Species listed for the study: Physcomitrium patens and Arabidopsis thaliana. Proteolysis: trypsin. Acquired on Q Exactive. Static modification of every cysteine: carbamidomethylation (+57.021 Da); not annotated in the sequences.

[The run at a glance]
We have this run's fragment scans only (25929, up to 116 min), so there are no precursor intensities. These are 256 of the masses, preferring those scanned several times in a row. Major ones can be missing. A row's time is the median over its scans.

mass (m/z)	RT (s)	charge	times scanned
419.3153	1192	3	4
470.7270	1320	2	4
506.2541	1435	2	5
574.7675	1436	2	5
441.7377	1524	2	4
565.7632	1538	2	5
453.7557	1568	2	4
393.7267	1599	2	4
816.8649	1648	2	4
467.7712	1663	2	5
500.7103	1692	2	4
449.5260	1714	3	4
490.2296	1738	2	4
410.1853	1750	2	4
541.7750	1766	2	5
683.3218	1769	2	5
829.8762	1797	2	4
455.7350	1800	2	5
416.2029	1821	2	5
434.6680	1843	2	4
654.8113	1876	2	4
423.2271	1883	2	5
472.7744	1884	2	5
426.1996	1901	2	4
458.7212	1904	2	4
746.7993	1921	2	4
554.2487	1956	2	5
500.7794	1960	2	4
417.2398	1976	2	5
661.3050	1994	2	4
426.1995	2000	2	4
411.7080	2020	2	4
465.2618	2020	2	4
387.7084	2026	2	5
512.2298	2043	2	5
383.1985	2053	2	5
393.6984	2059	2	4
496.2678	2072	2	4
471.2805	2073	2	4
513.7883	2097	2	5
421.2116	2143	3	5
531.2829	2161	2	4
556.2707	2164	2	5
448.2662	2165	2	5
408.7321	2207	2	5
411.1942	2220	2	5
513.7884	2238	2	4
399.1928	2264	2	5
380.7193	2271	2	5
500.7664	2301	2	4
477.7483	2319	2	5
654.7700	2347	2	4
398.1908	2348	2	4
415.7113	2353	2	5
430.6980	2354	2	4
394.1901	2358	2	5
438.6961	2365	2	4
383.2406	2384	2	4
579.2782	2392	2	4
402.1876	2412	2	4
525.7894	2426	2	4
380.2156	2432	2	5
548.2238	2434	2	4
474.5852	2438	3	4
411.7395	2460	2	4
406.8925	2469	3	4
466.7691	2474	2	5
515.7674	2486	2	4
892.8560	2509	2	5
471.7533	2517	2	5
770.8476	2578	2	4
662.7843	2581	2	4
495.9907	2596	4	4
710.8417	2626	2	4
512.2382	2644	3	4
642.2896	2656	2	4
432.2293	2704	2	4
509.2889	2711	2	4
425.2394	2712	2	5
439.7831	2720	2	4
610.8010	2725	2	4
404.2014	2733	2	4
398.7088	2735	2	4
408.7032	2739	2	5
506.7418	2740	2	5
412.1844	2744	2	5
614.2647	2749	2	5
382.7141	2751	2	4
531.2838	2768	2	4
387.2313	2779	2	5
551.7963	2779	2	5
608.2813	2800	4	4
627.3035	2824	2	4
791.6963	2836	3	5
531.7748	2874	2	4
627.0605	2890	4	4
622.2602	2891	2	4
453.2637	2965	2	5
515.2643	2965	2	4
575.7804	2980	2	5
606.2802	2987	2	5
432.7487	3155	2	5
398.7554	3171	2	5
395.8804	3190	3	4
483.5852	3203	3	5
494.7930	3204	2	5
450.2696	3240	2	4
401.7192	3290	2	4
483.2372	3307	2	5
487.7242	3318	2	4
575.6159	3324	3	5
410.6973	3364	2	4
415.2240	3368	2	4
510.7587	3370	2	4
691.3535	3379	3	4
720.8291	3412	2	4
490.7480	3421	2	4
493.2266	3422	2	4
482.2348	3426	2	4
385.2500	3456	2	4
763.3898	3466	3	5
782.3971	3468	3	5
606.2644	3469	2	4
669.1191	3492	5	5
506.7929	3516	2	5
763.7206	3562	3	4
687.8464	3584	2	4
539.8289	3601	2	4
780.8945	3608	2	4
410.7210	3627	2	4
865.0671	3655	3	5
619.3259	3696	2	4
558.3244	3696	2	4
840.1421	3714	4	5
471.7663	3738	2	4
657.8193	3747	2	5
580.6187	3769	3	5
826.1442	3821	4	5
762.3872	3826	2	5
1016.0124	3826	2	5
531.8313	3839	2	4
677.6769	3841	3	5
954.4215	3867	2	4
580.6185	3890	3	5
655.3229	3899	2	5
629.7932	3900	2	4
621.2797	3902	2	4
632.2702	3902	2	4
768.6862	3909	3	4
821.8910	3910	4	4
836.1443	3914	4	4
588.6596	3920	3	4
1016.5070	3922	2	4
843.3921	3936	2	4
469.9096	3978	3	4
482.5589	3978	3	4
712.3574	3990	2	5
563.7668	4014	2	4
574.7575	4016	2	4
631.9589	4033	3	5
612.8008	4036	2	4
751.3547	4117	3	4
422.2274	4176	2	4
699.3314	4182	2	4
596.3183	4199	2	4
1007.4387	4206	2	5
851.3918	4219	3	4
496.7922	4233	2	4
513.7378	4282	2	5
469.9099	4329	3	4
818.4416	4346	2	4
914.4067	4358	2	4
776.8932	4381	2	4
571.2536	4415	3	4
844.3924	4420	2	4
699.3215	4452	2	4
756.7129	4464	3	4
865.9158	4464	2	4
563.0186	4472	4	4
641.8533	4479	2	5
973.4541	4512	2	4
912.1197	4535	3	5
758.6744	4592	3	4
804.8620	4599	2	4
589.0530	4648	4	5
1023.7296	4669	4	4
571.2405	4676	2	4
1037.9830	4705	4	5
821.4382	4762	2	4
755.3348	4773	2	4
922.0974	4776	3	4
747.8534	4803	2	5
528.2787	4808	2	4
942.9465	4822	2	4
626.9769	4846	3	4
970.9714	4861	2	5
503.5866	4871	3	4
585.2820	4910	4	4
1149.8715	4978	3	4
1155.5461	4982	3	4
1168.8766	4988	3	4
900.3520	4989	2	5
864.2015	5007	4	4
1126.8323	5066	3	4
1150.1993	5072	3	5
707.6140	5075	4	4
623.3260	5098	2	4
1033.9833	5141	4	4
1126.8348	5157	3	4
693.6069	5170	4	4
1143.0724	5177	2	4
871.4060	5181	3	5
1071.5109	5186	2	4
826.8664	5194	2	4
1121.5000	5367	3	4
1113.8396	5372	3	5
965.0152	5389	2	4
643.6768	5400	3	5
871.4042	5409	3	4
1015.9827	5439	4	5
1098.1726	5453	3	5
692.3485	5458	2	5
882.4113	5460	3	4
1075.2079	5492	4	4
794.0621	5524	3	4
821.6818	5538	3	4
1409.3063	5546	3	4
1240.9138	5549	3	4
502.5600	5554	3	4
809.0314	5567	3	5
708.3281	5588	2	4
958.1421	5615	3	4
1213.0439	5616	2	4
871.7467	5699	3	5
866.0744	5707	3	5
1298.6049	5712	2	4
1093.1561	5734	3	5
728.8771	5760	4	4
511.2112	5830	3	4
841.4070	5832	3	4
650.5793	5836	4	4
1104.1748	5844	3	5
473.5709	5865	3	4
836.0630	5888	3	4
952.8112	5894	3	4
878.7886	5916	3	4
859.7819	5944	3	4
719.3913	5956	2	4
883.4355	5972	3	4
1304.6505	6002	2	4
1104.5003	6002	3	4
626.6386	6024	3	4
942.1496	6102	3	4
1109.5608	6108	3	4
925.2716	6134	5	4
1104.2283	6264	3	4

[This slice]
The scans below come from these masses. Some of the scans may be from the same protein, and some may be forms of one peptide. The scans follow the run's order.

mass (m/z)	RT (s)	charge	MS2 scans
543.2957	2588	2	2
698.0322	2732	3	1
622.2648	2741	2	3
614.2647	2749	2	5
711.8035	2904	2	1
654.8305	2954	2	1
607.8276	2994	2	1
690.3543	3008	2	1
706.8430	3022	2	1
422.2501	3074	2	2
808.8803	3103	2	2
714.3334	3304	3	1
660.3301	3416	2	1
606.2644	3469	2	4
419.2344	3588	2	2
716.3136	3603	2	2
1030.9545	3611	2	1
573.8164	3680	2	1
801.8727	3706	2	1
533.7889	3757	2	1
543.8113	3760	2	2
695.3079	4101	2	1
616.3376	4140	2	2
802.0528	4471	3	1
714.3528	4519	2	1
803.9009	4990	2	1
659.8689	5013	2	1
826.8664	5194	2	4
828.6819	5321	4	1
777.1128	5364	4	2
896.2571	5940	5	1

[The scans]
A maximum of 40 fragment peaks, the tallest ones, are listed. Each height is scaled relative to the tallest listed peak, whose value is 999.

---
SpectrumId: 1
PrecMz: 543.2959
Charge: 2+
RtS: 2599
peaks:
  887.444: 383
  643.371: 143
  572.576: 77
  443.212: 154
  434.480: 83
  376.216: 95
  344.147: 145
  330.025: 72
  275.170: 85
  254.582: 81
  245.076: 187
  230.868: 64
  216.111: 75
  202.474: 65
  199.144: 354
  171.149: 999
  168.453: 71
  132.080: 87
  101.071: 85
Plausible peptides:
1. VVDEVPATAGK (0.90)
From: Uncharacterized protein (PHYPA_019951, A0A2K1JDS1)
Peaks accounted for: a2 at 171.149, b2 at 199.144, internal DE at 245.076, y3 at 275.170, internal VDE at 344.147, y4 at 376.216, b4 at 443.212, y7 at 643.371, y9 at 887.444

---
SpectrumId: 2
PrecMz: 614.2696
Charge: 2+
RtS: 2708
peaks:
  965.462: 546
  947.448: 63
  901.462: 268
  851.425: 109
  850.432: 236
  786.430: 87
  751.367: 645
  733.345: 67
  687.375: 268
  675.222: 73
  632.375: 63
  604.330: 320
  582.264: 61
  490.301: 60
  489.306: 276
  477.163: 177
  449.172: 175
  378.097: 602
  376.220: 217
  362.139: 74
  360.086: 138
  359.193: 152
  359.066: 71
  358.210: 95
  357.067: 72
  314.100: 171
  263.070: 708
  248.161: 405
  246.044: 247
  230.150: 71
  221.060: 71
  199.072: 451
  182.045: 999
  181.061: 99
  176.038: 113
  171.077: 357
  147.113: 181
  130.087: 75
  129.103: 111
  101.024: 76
Plausible peptides:
1. DM(+15.99)DVM(+15.99)DLQTK (0.90)
From: Germin-like protein (LOC112275621, A0A2K1IHT4)
Peaks accounted for: y1-H2O at 129.103, y1-NH3 at 130.087, y1 at 147.113, b2-CH4SO at 199.072, y2-H2O at 230.150, y2 at 248.161, b2 at 263.070, b3-CH4SO at 314.100, y3-H2O at 358.210, y3-NH3 at 359.193, b3-H2O at 360.086, internal M(+15.99)DV at 362.139, y3 at 376.220, b3 at 378.097, a4 at 449.172, b4 at 477.163, y4 at 489.306, parent-CH4SO++ at 582.264, y5 at 604.330, y6 at 751.367, y7 at 850.432, y8-CH4SO at 901.462, y8-H2O at 947.448, y8 at 965.462

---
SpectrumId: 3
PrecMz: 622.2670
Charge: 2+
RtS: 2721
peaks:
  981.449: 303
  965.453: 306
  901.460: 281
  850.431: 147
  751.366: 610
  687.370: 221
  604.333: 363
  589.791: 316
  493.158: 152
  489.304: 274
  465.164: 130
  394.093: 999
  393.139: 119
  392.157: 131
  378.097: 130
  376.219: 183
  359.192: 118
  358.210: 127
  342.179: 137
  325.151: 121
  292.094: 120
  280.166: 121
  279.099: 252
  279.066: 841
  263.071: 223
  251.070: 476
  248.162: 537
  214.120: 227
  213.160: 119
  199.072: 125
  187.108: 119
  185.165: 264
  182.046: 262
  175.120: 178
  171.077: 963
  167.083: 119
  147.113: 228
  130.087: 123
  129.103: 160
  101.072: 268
Relative to scan 2, this peptide measures about 15.99 Da heavier. The peaks in common include scan 2's y1, y2, y3, y4, y5, y6, y7 and y8. Moved by the same mass: that scan's b2 to 279.066, b3 to 394.093, b4 to 493.158.
Plausible peptides:
1. DM(+31.99)DVM(+15.99)DLQTK (0.85)
From: Germin-like protein (LOC112275621, A0A2K1IHT4)
Peaks accounted for: immonium Q at 101.072, y1-H2O at 129.103, y1-NH3 at 130.087, y1 at 147.113, y2 at 248.162, a2 at 251.070, internal M(+15.99)D at 263.071, b2 at 279.066, y3-H2O at 358.210, y3-NH3 at 359.192, y3 at 376.219, b3 at 394.093, a4 at 465.164, y4 at 489.304, b4 at 493.158, y5 at 604.333, y6-CH4SO at 687.370, y6 at 751.366, y7 at 850.431, y8-CH4SO at 901.460, y8 at 965.453

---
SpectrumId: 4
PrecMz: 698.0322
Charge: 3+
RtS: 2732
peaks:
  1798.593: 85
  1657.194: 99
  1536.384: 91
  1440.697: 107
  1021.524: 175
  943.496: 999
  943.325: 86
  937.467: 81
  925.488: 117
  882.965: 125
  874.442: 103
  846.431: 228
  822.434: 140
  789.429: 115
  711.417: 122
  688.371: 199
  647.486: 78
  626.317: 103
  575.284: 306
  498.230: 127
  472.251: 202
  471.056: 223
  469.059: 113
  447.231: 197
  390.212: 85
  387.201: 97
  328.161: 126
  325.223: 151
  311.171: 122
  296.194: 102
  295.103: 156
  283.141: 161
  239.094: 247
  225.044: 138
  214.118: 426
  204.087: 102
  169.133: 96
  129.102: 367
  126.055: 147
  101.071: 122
Plausible peptides:
1. GGVNPVKPGTNQPGTLQGGGTR (0.99)
From: Uncharacterized protein (LOC112290072, A0A2K1L8U0)
Peaks accounted for: immonium Q at 101.071, b3 at 214.118, internal QPG at 283.141, internal VNP at 311.171, internal PVK at 325.223, b4 at 328.161, y4 at 390.212, y5 at 447.231, y10++ at 472.251, internal PGTNQ at 498.230, y6 at 575.284, y7 at 688.371, y8 at 789.429, y9 at 846.431, y18-NH3++ at 874.442, y18++ at 882.965, y10-H2O at 925.488, y10 at 943.496, b11 at 1021.524, y15 at 1440.697

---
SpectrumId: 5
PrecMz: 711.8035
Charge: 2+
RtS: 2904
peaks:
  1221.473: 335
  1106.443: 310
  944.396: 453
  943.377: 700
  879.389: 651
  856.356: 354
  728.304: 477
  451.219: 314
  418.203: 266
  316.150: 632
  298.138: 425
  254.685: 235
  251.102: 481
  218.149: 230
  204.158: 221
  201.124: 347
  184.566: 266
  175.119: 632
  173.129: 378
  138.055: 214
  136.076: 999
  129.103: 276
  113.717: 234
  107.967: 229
Plausible peptides:
1. ISDYSQYM(+15.99)QDR at M+1 (0.99)
From: Uncharacterized protein (LOC112280860, A9TQE7)
Peaks accounted for: immonium Y at 136.076, a2 at 173.129, y1 at 175.119, b2 at 201.124, internal YS at 251.102, b3-H2O at 298.138, b3 at 316.150, y3 at 418.203, y5 at 728.304, y6 at 856.356, y7-CH4SO at 879.389, y7 at 943.377, y8 at 1106.443, y9 at 1221.473

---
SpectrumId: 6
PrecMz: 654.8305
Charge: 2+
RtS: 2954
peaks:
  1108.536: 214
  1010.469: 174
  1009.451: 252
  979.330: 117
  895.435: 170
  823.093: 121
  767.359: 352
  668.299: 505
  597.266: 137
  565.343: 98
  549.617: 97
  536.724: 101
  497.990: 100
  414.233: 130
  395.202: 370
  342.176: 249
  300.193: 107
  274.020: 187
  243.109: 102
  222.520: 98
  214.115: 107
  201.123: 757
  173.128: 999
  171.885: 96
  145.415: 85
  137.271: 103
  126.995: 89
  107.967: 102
Plausible peptides:
1. TVVNQVASN(+0.98)GYR (0.98)
From: Ribosomal eL28/Mak16 domain-containing protein (LOC112293640, A0A2K1L0F1)
Peaks accounted for: a2 at 173.128, b2 at 201.123, internal NQ at 243.109, b3 at 300.193, internal VNQ at 342.176, y3 at 395.202, b4 at 414.233, y5 at 597.266, y6 at 668.299, y7 at 767.359, y8 at 895.435, y9 at 1009.451, y10 at 1108.536

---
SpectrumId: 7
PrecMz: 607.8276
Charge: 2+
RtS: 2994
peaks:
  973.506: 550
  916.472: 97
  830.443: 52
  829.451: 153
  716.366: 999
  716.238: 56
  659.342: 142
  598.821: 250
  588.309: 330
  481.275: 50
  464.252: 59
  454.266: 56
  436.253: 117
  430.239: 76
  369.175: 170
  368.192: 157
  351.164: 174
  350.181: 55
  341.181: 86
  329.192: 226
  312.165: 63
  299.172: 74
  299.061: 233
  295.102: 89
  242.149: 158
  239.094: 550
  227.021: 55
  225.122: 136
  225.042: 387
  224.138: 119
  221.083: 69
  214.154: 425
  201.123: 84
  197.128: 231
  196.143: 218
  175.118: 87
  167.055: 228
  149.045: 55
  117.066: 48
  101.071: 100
Plausible peptides:
1. QLGSIGAGTTPGR (0.99)
From: Large ribosomal subunit protein uL3c (LOC112284030, A0A2K1KHG4)
Peaks accounted for: a1 at 101.071, y1 at 175.118, internal SI at 201.123, a2 at 214.154, b2-H2O at 224.138, b2-NH3 at 225.122, b2 at 242.149, b3 at 299.172, y3-NH3 at 312.165, y3 at 329.192, b4-H2O at 368.192, b4-NH3 at 369.175, y4 at 430.239, b5-H2O at 481.275, y6 at 588.309, parent-H2O++ at 598.821, y7 at 659.342, y8 at 716.366, y9 at 829.451, y10 at 916.472, y11 at 973.506

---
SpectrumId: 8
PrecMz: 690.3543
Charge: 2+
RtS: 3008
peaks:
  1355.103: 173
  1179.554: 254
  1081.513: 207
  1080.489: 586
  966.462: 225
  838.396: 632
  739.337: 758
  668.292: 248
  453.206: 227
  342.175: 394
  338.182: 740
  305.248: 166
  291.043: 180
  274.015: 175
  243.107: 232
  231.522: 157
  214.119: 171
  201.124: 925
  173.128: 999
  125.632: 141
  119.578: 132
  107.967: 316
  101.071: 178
Plausible peptides:
1. TVVNQVATNDYR (0.90)
From: Ribosomal eL28/Mak16 domain-containing protein (LOC112294478, A0A2K1J3W5)
Peaks accounted for: immonium Q at 101.071, a2 at 173.128, b2 at 201.124, internal VN at 214.119, internal NQ at 243.107, y2 at 338.182, internal VNQ at 342.175, y3 at 453.206, y5 at 668.292, y6 at 739.337, y7 at 838.396, y8 at 966.462, y9 at 1080.489, y10 at 1179.554

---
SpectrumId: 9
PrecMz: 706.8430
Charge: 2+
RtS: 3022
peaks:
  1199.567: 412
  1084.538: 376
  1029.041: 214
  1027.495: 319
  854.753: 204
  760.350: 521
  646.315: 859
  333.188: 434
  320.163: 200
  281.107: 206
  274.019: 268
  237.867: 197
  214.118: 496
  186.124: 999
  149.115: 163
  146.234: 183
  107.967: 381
Plausible peptides:
1. NVDGPGLNPTDGTR (0.90)
From: Uncharacterized protein (LOC112294262, A0A2K1J2R9)
Peaks accounted for: a2 at 186.124, b2 at 214.118, y3 at 333.188, y6 at 646.315, y7 at 760.350, y11 at 1084.538, y12 at 1199.567

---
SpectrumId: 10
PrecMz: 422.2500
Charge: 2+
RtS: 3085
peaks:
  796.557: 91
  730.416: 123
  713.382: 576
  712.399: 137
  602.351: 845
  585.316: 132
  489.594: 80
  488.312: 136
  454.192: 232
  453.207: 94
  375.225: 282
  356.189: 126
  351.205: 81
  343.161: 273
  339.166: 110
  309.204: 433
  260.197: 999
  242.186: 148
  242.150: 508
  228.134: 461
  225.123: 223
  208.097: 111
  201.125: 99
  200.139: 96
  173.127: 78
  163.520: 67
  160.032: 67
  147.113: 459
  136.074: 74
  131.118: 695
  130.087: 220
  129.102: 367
Plausible peptides:
1. LQNLDLK (0.99)
From: Peroxidase (LOC112280888, A0A2K1KPP8)
Peaks accounted for: y1-H2O at 129.102, y1-NH3 at 130.087, y1 at 147.113, internal NL-CO at 200.139, b2-NH3 at 225.123, internal NL at 228.134, b2 at 242.150, y2-H2O at 242.186, y2 at 260.197, b3-NH3 at 339.166, internal NLD at 343.161, b3 at 356.189, y3 at 375.225, y4 at 488.312, y5 at 602.351, y6-H2O at 712.399, y6-NH3 at 713.382, y6 at 730.416

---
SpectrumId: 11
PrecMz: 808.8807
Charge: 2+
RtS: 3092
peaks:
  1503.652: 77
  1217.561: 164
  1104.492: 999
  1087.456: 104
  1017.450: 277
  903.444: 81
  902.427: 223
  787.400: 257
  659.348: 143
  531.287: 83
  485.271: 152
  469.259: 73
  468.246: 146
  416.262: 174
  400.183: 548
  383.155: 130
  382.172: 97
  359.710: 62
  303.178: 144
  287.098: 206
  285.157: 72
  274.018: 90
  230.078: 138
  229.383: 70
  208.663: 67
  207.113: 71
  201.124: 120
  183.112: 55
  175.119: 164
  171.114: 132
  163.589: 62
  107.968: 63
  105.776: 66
Plausible peptides:
1. LGNDISDDQQDIQR (0.99)
From: Ribulose bisphosphate carboxylase/oxygenase activase, chloroplastic (LOC112292188, A0A2K1JCZ6)
Peaks accounted for: b2 at 171.114, y1 at 175.119, internal IS-H2O at 183.112, internal IS at 201.124, internal ND at 230.078, b3 at 285.157, internal GND at 287.098, y2 at 303.178, b4-H2O at 382.172, b4-NH3 at 383.155, b4 at 400.183, y3 at 416.262, y4 at 531.287, y5 at 659.348, y6 at 787.400, y7 at 902.427, y8 at 1017.450, y9-NH3 at 1087.456, y9 at 1104.492, y10 at 1217.561, y13 at 1503.652

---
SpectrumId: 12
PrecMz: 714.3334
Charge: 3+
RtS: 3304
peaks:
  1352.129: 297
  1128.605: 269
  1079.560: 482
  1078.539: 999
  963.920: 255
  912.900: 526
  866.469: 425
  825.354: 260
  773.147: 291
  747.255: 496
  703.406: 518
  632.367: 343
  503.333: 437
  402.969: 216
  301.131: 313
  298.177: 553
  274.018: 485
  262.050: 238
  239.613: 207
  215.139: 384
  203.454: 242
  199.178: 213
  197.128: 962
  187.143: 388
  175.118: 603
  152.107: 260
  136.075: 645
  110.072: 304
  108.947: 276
Plausible peptides:
1. LTTPSDANM(+15.99)DPDYAESLKR at M+1 (0.85)
2. LTTP(+15.99)SDANMDPDYAESLKR at M+1 (0.05)
The fragments leave the site open.
From: Peroxidase (LOC112295827, A0A2K1IYM6)
Peaks accounted for, taking the likeliest candidate: immonium Y at 136.075, y2++ at 152.107, y1 at 175.118, a2 at 187.143, b2-H2O at 197.128, b2 at 215.139, b3-H2O at 298.177, y4 at 503.333, y5 at 632.367, y6 at 703.406, y7 at 866.469, y16++ at 912.900, y9 at 1078.539

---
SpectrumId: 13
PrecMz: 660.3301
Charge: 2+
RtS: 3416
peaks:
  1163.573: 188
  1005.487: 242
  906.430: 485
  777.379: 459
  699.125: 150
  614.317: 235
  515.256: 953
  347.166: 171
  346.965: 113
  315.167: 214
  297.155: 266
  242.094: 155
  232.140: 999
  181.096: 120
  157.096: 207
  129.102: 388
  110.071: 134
Plausible peptides:
1. GVGTVEYVPAN(+0.98)GR (0.99)
From: Galactose oxidase-like Early set domain-containing protein (LOC112290818, A9S6X9)
Peaks accounted for: a2 at 129.102, b2 at 157.096, y2 at 232.140, b4-H2O at 297.155, b4 at 315.167, y3 at 347.166, y5 at 515.256, y6 at 614.317, y7 at 777.379, y8 at 906.430, y9 at 1005.487, y11 at 1163.573

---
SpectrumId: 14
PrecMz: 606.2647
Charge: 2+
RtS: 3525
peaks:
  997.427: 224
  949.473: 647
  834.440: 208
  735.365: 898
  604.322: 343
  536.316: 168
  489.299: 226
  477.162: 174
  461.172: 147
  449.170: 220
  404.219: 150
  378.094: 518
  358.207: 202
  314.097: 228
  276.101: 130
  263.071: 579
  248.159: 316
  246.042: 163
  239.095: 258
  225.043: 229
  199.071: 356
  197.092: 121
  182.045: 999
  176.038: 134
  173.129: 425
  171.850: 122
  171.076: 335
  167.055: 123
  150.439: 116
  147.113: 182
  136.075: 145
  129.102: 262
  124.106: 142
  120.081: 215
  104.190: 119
Compared with scan 2, this peptide measures about 16.01 Da lighter. Recurring here: scan 2's b2, b3, b4, y1, y2, y4 and y5. Moved by the same mass: that scan's y6 to 735.365, y7 to 834.440, y8 to 949.473.
Plausible peptides:
1. DM(+15.99)DVMDLQTK (0.99)
From: Germin-like protein (LOC112275621, A0A2K1IHT4)
Peaks accounted for: y1-H2O at 129.102, y1 at 147.113, b2-CH4SO at 199.071, y2 at 248.159, b2 at 263.071, b3-CH4SO at 314.097, y3-H2O at 358.207, b3 at 378.094, a4 at 449.170, b4 at 477.162, y4 at 489.299, y5 at 604.322, y6 at 735.365, y7 at 834.440, y8 at 949.473

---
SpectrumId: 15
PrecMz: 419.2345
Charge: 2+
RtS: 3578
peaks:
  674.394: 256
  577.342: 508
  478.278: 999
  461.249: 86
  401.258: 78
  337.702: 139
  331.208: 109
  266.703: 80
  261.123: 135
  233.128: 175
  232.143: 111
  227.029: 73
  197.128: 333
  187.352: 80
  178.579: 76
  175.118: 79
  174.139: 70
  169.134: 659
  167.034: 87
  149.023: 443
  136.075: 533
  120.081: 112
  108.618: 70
Plausible peptides:
1. YPVFVGR (0.99)
From: Peroxidase (LOC112280888, A0A2K1KPP8)
Peaks accounted for: immonium F at 120.081, immonium Y at 136.075, internal PV-CO at 169.134, y1 at 175.118, internal PV at 197.128, y2 at 232.143, a2 at 233.128, b2 at 261.123, y3 at 331.208, y6++ at 337.702, y4-NH3 at 461.249, y4 at 478.278, y5 at 577.342, y6 at 674.394

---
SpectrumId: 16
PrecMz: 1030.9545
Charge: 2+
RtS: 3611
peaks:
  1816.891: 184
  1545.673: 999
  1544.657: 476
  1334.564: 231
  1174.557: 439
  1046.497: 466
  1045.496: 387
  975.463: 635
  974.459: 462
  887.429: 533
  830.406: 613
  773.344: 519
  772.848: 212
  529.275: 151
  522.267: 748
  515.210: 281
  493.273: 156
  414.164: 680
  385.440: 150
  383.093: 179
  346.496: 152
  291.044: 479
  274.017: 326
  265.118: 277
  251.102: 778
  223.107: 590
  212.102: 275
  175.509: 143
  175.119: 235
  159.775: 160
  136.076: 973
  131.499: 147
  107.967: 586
Plausible peptides:
1. SYYTPNCGAASGPPNPYSR at M+2 (0.95)
2. SYYTPN(+0.98)CGAASGPPNPYSR at M+1 (0.05)
Either deamidation, or the instrument picked a heavier isotope.
From: Protein RALF-like 33 (PHYPA_008622, A0A2K1KEP5)
Peaks accounted for, taking the likeliest candidate: immonium Y at 136.076, y1 at 175.119, internal PN at 212.102, a2 at 223.107, b2 at 251.102, internal YT at 265.118, b3 at 414.164, b4 at 515.210, y4 at 522.267, y15++ at 772.848, y15++ M+1 at 773.344, y7 at 830.406, y8 at 887.429, y9 at 974.459, y9 M+1 at 975.463, y10 at 1045.496, y10 M+1 at 1046.497, y15 at 1544.657, y15 M+1 at 1545.673

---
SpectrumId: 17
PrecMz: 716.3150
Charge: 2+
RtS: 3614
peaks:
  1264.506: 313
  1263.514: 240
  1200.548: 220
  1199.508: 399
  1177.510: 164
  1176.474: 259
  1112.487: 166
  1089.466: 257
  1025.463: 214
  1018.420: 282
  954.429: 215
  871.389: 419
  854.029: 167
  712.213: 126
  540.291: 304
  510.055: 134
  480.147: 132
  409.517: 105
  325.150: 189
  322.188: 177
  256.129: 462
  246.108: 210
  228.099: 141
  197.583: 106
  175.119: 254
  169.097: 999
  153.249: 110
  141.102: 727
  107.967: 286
Plausible peptides:
1. PASSAM(+15.99)SEDFAFR (0.99)
From: Germin-like protein (LOC112275621, A0A2K1IHT4)
Peaks accounted for: a2 at 141.102, b2 at 169.097, y1 at 175.119, internal ASS-H2O at 228.099, internal ASS at 246.108, b3 at 256.129, y2 at 322.188, b4-H2O at 325.150, y4 at 540.291, y7 at 871.389, y8-CH4SO at 954.429, y8 at 1018.420, y9-CH4SO at 1025.463, y9 at 1089.466, y11 at 1263.514

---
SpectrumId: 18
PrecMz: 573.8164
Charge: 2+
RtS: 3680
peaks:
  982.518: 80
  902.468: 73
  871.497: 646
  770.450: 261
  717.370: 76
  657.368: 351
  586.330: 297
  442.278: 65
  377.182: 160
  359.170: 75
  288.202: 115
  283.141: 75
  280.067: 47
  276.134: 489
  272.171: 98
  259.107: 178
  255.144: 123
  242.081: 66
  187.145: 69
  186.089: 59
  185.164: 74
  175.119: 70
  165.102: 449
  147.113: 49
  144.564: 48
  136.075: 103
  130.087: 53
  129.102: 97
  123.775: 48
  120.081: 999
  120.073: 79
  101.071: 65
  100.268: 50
Plausible peptides:
1. FQTLAGSGIPR (0.99)
From: Galactose oxidase-like Early set domain-containing protein (LOC112287745, A9S9F5)
Peaks accounted for: immonium Q at 101.071, immonium F at 120.081, y1 at 175.119, y2-NH3 at 255.144, b2-NH3 at 259.107, y2 at 272.171, b2 at 276.134, b3-H2O at 359.170, b3 at 377.182, y4 at 442.278, y6 at 586.330, y7 at 657.368, y8 at 770.450, y9 at 871.497

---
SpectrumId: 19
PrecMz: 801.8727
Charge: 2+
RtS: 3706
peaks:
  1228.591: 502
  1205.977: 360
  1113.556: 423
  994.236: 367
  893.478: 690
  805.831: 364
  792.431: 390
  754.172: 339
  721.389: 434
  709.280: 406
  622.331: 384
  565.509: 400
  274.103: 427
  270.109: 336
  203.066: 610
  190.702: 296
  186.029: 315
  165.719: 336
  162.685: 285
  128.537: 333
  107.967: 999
Plausible peptides:
1. SDATDGYTAVQVGYR (0.99)
From: a variant or close relative of Large ribosomal subunit protein uL3c (LOC112284030, A0A2K1KHG4)
Peaks accounted for: b2 at 203.066, b3 at 274.103, y5 at 622.331, y6 at 721.389, y7 at 792.431, y8 at 893.478, y10 at 1113.556, y11 at 1228.591

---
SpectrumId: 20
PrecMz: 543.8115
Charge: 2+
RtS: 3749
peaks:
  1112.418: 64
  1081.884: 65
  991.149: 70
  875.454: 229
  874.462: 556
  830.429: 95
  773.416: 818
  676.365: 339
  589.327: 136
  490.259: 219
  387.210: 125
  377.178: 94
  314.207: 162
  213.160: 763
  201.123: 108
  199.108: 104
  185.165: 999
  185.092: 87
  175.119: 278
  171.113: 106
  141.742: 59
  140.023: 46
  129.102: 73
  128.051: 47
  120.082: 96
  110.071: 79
Plausible peptides:
1. LVTPSVLSDR (0.99)
From: 40S ribosomal protein S25 (LOC112294059, A0A2K1J2P5)
Peaks accounted for: internal TP-CO at 171.113, y1 at 175.119, internal PS at 185.092, a2 at 185.165, internal TP at 199.108, internal VT at 201.123, b2 at 213.160, b3 at 314.207, y3 at 377.178, y7++ at 387.210, y4 at 490.259, y5 at 589.327, y6 at 676.365, y7 at 773.416, y8 at 874.462

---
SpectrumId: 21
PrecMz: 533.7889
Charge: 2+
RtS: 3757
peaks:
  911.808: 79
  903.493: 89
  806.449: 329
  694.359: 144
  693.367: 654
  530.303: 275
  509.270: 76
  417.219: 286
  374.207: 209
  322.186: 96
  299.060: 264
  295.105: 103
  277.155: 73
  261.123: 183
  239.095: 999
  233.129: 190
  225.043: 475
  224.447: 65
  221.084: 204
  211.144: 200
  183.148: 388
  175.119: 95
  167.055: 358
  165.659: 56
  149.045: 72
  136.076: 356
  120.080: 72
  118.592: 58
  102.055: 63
Plausible peptides:
1. YPIYLGANR (0.99)
From: Cytochrome f (petA, Q6YXL3)
Peaks accounted for: immonium Y at 136.076, y1 at 175.119, internal PI-CO at 183.148, internal PI at 211.144, a2 at 233.129, b2 at 261.123, internal IY at 277.155, b3 at 374.207, y4 at 417.219, y5 at 530.303, y6 at 693.367, y7 at 806.449

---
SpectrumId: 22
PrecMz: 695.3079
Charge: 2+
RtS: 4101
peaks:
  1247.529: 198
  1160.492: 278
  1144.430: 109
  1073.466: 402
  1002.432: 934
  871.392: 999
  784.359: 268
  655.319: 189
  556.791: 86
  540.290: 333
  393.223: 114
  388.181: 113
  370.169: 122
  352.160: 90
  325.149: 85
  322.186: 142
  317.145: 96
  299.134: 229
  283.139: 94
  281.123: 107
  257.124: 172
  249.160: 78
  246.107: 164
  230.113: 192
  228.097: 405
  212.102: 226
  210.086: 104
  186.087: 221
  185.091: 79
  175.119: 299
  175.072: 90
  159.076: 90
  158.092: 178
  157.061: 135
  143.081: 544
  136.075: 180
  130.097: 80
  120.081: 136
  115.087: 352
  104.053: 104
Plausible peptides:
1. AASSAMSEDFAFR (0.99)
From: a variant or close relative of Germin-like protein (LOC112275621, A0A2K1IHT4)
Peaks accounted for: immonium M at 104.053, a2 at 115.087, immonium F at 120.081, b2 at 143.081, internal SS-H2O at 157.061, y1-NH3 at 158.092, internal AS at 159.076, internal SS at 175.072, y1 at 175.119, b3-H2O at 212.102, internal ASS-H2O at 228.097, b3 at 230.113, internal ASS at 246.107, b4-H2O at 299.134, b4 at 317.145, y2 at 322.186, b5-H2O at 370.169, b5 at 388.181, y3 at 393.223, y4 at 540.290, y5 at 655.319, y6 at 784.359, y7 at 871.392, y8 at 1002.432, y9 at 1073.466, y10 at 1160.492, y11 at 1247.529

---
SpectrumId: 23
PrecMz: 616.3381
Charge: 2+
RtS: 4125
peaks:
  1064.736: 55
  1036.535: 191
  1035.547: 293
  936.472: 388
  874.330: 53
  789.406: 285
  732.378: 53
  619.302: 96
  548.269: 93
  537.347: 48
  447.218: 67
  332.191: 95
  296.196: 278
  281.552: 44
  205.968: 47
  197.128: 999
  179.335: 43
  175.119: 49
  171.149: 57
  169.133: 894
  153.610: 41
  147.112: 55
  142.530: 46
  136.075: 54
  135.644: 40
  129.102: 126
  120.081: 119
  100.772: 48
Plausible peptides:
1. PVVFGLATDGQK (0.99)
From: (S)-2-hydroxy-acid oxidase (LOC112296042, A9SRU3)
Peaks accounted for: immonium F at 120.081, y1-H2O at 129.102, y1 at 147.112, a2 at 169.133, b2 at 197.128, b3 at 296.196, y3 at 332.191, y4 at 447.218, y5 at 548.269, y6 at 619.302, y7 at 732.378, y8 at 789.406, y9 at 936.472, y10 at 1035.547

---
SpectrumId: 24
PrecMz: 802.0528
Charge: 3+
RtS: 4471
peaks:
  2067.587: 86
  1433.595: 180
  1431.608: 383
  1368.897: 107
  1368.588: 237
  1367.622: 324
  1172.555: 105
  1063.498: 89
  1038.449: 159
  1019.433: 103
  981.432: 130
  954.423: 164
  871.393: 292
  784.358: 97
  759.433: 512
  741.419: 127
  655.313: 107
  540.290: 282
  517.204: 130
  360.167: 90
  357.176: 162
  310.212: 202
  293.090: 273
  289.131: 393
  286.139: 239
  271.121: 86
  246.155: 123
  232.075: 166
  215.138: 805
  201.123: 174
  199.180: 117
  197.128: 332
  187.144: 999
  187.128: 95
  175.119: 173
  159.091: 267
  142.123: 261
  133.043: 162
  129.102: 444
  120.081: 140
Plausible peptides:
1. ITIN(+0.98)GLACKPASSAM(+15.99)SEDFAFR at M+1 (0.85)
From: Germin-like protein (LOC112275621, A0A2K1IHT4)
Peaks accounted for: immonium F at 120.081, immonium C(cam) at 133.043, y1 at 175.119, a2 at 187.144, b2-H2O at 197.128, b2 at 215.138, internal AC at 232.075, internal IN(+0.98)G at 286.139, internal CK at 289.131, b3-H2O at 310.212, internal N(+0.98)GLA at 357.176, internal ACK at 360.167, y4 at 540.290, y5 at 655.313, y6 at 784.358, y7 at 871.393, y8-CH4SO at 954.423, y19++ at 1038.449, y13-CH4SO at 1367.622, y13 at 1431.608

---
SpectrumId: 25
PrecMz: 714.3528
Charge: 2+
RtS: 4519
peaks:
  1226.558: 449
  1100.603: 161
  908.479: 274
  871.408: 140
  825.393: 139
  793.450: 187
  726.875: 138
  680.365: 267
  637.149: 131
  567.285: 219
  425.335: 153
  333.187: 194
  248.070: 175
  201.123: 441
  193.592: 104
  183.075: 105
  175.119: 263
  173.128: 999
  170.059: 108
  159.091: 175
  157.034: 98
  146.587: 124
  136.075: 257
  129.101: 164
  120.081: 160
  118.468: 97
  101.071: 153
Plausible peptides:
1. TVSCADILAYASR at M+1 (0.99)
From: Peroxidase (LOC112289218, A9S3T7)
Peaks accounted for: immonium Y at 136.075, a2 at 173.128, y1 at 175.119, b2 at 201.123, internal SC at 248.070, y3 at 333.187, y5 at 567.285, y6 at 680.365, y7 at 793.450, y8 at 908.479

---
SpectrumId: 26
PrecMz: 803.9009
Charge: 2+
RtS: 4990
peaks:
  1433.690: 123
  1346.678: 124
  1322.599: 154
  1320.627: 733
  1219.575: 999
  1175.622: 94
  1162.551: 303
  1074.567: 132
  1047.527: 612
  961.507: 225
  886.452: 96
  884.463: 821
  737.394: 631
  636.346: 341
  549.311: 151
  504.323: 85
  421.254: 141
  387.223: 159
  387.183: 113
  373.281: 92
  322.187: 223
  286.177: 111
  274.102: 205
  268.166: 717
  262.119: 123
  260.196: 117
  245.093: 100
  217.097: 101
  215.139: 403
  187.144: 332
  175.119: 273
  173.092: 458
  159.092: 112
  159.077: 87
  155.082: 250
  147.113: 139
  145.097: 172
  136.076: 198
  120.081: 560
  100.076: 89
Plausible peptides:
1. ATLTGDYFTSQVFR at M+1 (0.99)
From: Germin-like protein (PpGLP2, Q5KSC4)
Peaks accounted for: immonium F at 120.081, immonium Y at 136.076, a2 at 145.097, b2-H2O at 155.082, internal TG at 159.077, b2 at 173.092, y1 at 175.119, internal TL-CO at 187.144, internal TL at 215.139, b3-H2O at 268.166, internal TGD at 274.102, b3 at 286.177, y2 at 322.187, b4 at 387.223, y3 at 421.254, y4 at 549.311, y5 at 636.346, y6 at 737.394, y7 at 884.463, y8 at 1047.527, y9 at 1162.551, y10 at 1219.575, y11 at 1320.627

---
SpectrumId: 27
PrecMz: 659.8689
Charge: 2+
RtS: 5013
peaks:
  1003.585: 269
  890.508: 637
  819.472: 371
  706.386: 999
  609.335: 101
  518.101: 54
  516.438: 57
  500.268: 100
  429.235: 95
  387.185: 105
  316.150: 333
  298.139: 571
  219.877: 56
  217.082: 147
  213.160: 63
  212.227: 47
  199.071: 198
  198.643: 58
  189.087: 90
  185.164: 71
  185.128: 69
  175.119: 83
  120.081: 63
Plausible peptides:
1. DTVIALPGYITR (0.99)
From: Plastocyanin-like domain-containing protein (LOC112273318, A0A2K1IW34)
Peaks accounted for: y1 at 175.119, internal IA at 185.128, internal VI-CO at 185.164, a2 at 189.087, b2-H2O at 199.071, internal VI at 213.160, b2 at 217.082, b3-H2O at 298.139, b3 at 316.150, b4 at 429.235, b5 at 500.268, y5 at 609.335, y6 at 706.386, y7 at 819.472, y8 at 890.508, y9 at 1003.585

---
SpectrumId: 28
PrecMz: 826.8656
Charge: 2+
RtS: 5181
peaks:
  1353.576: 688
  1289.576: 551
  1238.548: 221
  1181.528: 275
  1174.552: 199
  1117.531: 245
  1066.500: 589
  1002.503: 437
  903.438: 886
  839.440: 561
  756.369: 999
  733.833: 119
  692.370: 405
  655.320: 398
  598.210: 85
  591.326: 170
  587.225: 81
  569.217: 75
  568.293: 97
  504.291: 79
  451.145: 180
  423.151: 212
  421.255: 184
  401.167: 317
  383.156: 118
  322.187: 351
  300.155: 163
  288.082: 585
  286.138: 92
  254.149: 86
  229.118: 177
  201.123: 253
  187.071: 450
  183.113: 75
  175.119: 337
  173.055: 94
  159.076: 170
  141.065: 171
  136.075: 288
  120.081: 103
Plausible peptides:
1. ADLN(+0.98)GDYFTSM(+15.99)VFR (0.99)
From: Germin-like protein (PpGLP5, Q5KSC2)
Peaks accounted for: immonium F at 120.081, immonium Y at 136.075, a2 at 159.076, internal N(+0.98)G at 173.055, y1 at 175.119, b2 at 187.071, internal DL-CO at 201.123, internal DL at 229.118, internal LN(+0.98)G at 286.138, internal N(+0.98)GD at 288.082, b3 at 300.155, y2 at 322.187, internal DLN(+0.98)G at 401.167, y3 at 421.255, internal N(+0.98)GDY at 451.145, y4-CH4SO at 504.291, y4 at 568.293, b6-H2O at 569.217, b6 at 587.225, y5-CH4SO at 591.326, y5 at 655.320, y6-CH4SO at 692.370, y12++ at 733.833, y6 at 756.369, y7-CH4SO at 839.440, y7 at 903.438, y8-CH4SO at 1002.503, y8 at 1066.500, y9-CH4SO at 1117.531, y10-CH4SO at 1174.552, y9 at 1181.528, y10 at 1238.548, y11-CH4SO at 1289.576, y11 at 1353.576

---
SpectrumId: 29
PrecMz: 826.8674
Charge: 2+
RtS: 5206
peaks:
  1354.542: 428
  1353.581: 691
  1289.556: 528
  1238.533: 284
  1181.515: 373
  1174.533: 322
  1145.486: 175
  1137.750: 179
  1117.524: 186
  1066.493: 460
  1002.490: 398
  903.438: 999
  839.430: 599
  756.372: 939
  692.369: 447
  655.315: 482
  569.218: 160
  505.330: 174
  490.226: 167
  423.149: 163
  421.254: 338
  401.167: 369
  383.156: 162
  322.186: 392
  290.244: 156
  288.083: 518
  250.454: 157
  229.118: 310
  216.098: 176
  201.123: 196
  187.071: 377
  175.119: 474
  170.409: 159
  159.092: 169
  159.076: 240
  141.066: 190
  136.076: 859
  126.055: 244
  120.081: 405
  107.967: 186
Same precursor as scan 28 and at about the same time. Recurring here: scan 28's y3, y5, y6, y7, y8, y9, y10 and y11.
Plausible peptides:
1. ADLN(+0.98)GDYFTSM(+15.99)VFR (0.90)
From: Germin-like protein (PpGLP5, Q5KSC2)
Peaks accounted for: immonium F at 120.081, immonium Y at 136.076, a2 at 159.076, y1 at 175.119, b2 at 187.071, internal DL-CO at 201.123, internal DL at 229.118, internal N(+0.98)GD at 288.083, y2 at 322.186, internal DLN(+0.98)G at 401.167, y3 at 421.254, b6-H2O at 569.218, y5 at 655.315, y6-CH4SO at 692.369, y6 at 756.372, y7 at 903.438, y8 at 1066.493, y9-CH4SO at 1117.524, y9 at 1181.515, y10 at 1238.533, y11 at 1353.581

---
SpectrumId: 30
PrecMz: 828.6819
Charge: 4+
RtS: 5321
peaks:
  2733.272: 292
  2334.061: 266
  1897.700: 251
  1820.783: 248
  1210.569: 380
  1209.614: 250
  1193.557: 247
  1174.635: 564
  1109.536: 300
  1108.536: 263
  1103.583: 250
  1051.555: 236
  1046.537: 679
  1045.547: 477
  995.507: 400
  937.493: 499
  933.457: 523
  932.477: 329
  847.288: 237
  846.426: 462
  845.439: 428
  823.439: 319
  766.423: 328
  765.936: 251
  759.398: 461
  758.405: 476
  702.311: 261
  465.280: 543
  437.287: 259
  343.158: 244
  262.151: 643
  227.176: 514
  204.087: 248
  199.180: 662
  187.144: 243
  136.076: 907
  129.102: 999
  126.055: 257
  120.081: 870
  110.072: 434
Plausible peptides:
1. IITHPNFN(+0.98)GNTLDNDIMLIKLSSPATLN(+0.98)SR (0.85)
From: Trypsin (P00761, Sus scrofa), a common contaminant
Peaks accounted for: immonium H at 110.072, immonium F at 120.081, a2 at 199.180, b2 at 227.176, y2 at 262.151, internal LDN at 343.158, a4 at 437.287, b4 at 465.280, y7 at 759.398, y14++ at 766.423, b7 at 823.439, y8 at 846.426, y9 at 933.457, y17++ at 937.493, b9 at 995.507, y10 at 1046.537, y19++ at 1051.555, b10 at 1109.536, y11 at 1174.635, b11-NH3 at 1193.557, b11 at 1210.569, y25-NH3 at 2733.272

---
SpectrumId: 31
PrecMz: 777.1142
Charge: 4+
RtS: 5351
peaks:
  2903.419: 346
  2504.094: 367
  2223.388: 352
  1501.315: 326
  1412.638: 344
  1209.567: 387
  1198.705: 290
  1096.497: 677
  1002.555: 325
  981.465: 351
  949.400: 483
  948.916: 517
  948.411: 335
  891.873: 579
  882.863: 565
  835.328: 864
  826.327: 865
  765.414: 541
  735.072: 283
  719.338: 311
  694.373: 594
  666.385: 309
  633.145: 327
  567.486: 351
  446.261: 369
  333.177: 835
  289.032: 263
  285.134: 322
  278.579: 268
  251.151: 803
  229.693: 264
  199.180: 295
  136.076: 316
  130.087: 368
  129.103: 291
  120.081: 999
Plausible peptides:
1. LHFHDCFVHGCDGSILLDDTATFIGEK at M+1 (0.90)
From: Peroxidase (LOC112280888, A0A2K1KPP8)
Peaks accounted for: immonium F at 120.081, y1-H2O at 129.103, y1-NH3 at 130.087, b2 at 251.151, internal HF at 285.134, y3 at 333.177, y4 at 446.261, y6 at 694.373, y7 at 765.414, b14-H2O++ at 826.327, b14++ at 835.328, b15-H2O++ at 882.863, b15++ at 891.873, b16++ at 948.411, b16++ M+1 at 948.916, y9 at 981.465, y10 at 1096.497

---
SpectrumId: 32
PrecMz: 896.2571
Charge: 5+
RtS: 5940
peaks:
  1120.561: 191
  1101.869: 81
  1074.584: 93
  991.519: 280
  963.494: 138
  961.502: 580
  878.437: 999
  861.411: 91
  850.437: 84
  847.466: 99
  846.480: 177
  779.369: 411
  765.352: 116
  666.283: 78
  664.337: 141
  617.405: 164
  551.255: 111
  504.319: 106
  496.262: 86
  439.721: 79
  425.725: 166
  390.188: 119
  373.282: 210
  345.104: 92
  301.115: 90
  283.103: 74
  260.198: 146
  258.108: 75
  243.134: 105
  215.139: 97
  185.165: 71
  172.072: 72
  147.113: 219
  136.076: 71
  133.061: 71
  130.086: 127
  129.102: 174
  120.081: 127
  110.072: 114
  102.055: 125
Plausible peptides:
1. LGEHNIDVLEGNEQFINAAKIITHPN(+0.98)FNGNTLDNDIMLIK at M+1 (0.30)
2. LGEHNIDVLEGNEQFIN(+0.98)AAKIITHPNFN(+0.98)GNTLDNDIMLIK (0.10)
3. LGEHNIDVLEGNEQFINAAKIITHPN(+0.98)FN(+0.98)GNTLDNDIMLIK (0.10)
4. LGEHNIDVLEGN(+0.98)EQFINAAKIITHPNFN(+0.98)GNTLDNDIMLIK (0.10)
From: Trypsin (P00761, Sus scrofa), a common contaminant, if the peptide is right
Peaks accounted for, taking the likeliest candidate: immonium E at 102.055, immonium H at 110.072, immonium F at 120.081, y1-H2O at 129.102, y1-NH3 at 130.086, y1 at 147.113, internal GN at 172.072, internal IT at 215.139, internal LE at 243.134, internal EQ at 258.108, y2 at 260.198, internal EGN-H2O at 283.103, internal EGN at 301.115, internal DND at 345.104, y3 at 373.282, b7++ at 390.188, b8++ at 439.721, b9++ at 496.262, y4 at 504.319, b5 at 551.255, y5 at 617.405, b6 at 664.337, b7 at 779.369, y7 at 846.480, a8 at 850.437, b8-NH3 at 861.411, b8 at 878.437, y8 at 961.502, b9 at 991.519, y9 at 1074.584, b10 at 1120.561

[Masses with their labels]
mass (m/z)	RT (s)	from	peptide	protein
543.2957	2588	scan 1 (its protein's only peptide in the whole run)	VVDEVPATAGK	Uncharacterized protein (A0A2K1JDS1) (rests on one peptide)
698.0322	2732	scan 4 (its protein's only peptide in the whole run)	GGVNPVKPGTNQPGTLQGGGTR	Uncharacterized protein (A0A2K1L8U0) (rests on one peptide)
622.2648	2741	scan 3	DM(+31.99)DVM(+15.99)DLQTK	Germin-like protein (A0A2K1IHT4)
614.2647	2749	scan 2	DM(+15.99)DVM(+15.99)DLQTK	Germin-like protein (A0A2K1IHT4)
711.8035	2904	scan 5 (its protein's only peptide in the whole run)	ISDYSQYM(+15.99)QDR at M+1	Uncharacterized protein (A9TQE7) (rests on one peptide)
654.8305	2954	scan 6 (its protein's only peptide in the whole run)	TVVNQVASN(+0.98)GYR	Ribosomal eL28/Mak16 domain-containing protein (A0A2K1L0F1) (rests on one peptide)
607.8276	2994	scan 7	QLGSIGAGTTPGR	Large ribosomal subunit protein uL3c (A0A2K1KHG4)
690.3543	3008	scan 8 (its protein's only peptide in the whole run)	TVVNQVATNDYR	Ribosomal eL28/Mak16 domain-containing protein (A0A2K1J3W5) (rests on one peptide)
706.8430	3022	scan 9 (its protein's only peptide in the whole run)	NVDGPGLNPTDGTR	Uncharacterized protein (A0A2K1J2R9) (rests on one peptide)
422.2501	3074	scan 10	LQNLDLK	Peroxidase (A0A2K1KPP8)
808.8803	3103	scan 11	LGNDISDDQQDIQR	Ribulose bisphosphate carboxylase/oxygenase activase, chloroplastic (A0A2K1JCZ6)
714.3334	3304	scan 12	LTTPSDANM(+15.99)DPDYAESLKR at M+1 (site uncertain)	Peroxidase (A0A2K1IYM6)
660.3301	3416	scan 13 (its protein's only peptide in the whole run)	GVGTVEYVPAN(+0.98)GR	Galactose oxidase-like Early set domain-containing protein (A9S6X9) (rests on one peptide)
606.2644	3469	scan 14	DM(+15.99)DVMDLQTK	Germin-like protein (A0A2K1IHT4)
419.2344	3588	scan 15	YPVFVGR	Peroxidase (A0A2K1KPP8)
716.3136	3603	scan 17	PASSAM(+15.99)SEDFAFR	Germin-like protein (A0A2K1IHT4)
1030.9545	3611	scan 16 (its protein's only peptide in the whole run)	SYYTPNCGAASGPPNPYSR at M+2	Protein RALF-like 33 (A0A2K1KEP5) (rests on one peptide)
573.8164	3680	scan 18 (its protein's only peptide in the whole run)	FQTLAGSGIPR	Galactose oxidase-like Early set domain-containing protein (A9S9F5) (rests on one peptide)
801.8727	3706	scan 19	SDATDGYTAVQVGYR	a variant or close relative of Large ribosomal subunit protein uL3c (A0A2K1KHG4)
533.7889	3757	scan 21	YPIYLGANR	petA
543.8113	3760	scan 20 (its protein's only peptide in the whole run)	LVTPSVLSDR	40S ribosomal protein S25 (A0A2K1J2P5) (rests on one peptide)
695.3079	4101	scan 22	AASSAMSEDFAFR	a variant or close relative of Germin-like protein (A0A2K1IHT4)
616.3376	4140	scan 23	PVVFGLATDGQK	(S)-2-hydroxy-acid oxidase (A9SRU3)
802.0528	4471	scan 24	ITIN(+0.98)GLACKPASSAM(+15.99)SEDFAFR at M+1	Germin-like protein (A0A2K1IHT4)
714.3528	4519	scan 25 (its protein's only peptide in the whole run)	TVSCADILAYASR at M+1	Peroxidase (A9S3T7) (rests on one peptide)
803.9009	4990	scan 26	ATLTGDYFTSQVFR at M+1	PpGLP2
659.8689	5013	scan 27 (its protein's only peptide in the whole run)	DTVIALPGYITR	Plastocyanin-like domain-containing protein (A0A2K1IW34) (rests on one peptide)
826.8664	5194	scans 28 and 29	ADLN(+0.98)GDYFTSM(+15.99)VFR	PpGLP5
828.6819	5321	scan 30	IITHPNFN(+0.98)GNTLDNDIMLIKLSSPATLN(+0.98)SR	Trypsin (P00761) of Sus scrofa, a contaminant
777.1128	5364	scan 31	LHFHDCFVHGCDGSILLDDTATFIGEK at M+1	Peroxidase (A0A2K1KPP8)
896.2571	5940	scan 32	LGEHNIDVLEGNEQFINAAKIITHPN(+0.98)FNGNTLDNDIMLIK at M+1 (only a guess)	Trypsin (P00761) of Sus scrofa, a contaminant, if the peptide is right

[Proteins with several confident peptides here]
- Scans 2, 3, 14, 17, 22 and 24: 4 peptides of Germin-like protein (LOC112275621, A0A2K1IHT4) or of its close relatives.
- Scans 7 and 19: 2 peptides of Large ribosomal subunit protein uL3c (LOC112284030, A0A2K1KHG4) or of its close relatives.
- Scans 10, 15 and 31: 3 peptides of Peroxidase (LOC112280888, A0A2K1KPP8). These scans cover residues 76-102, 155-161 and 247-253 of its 340 residues.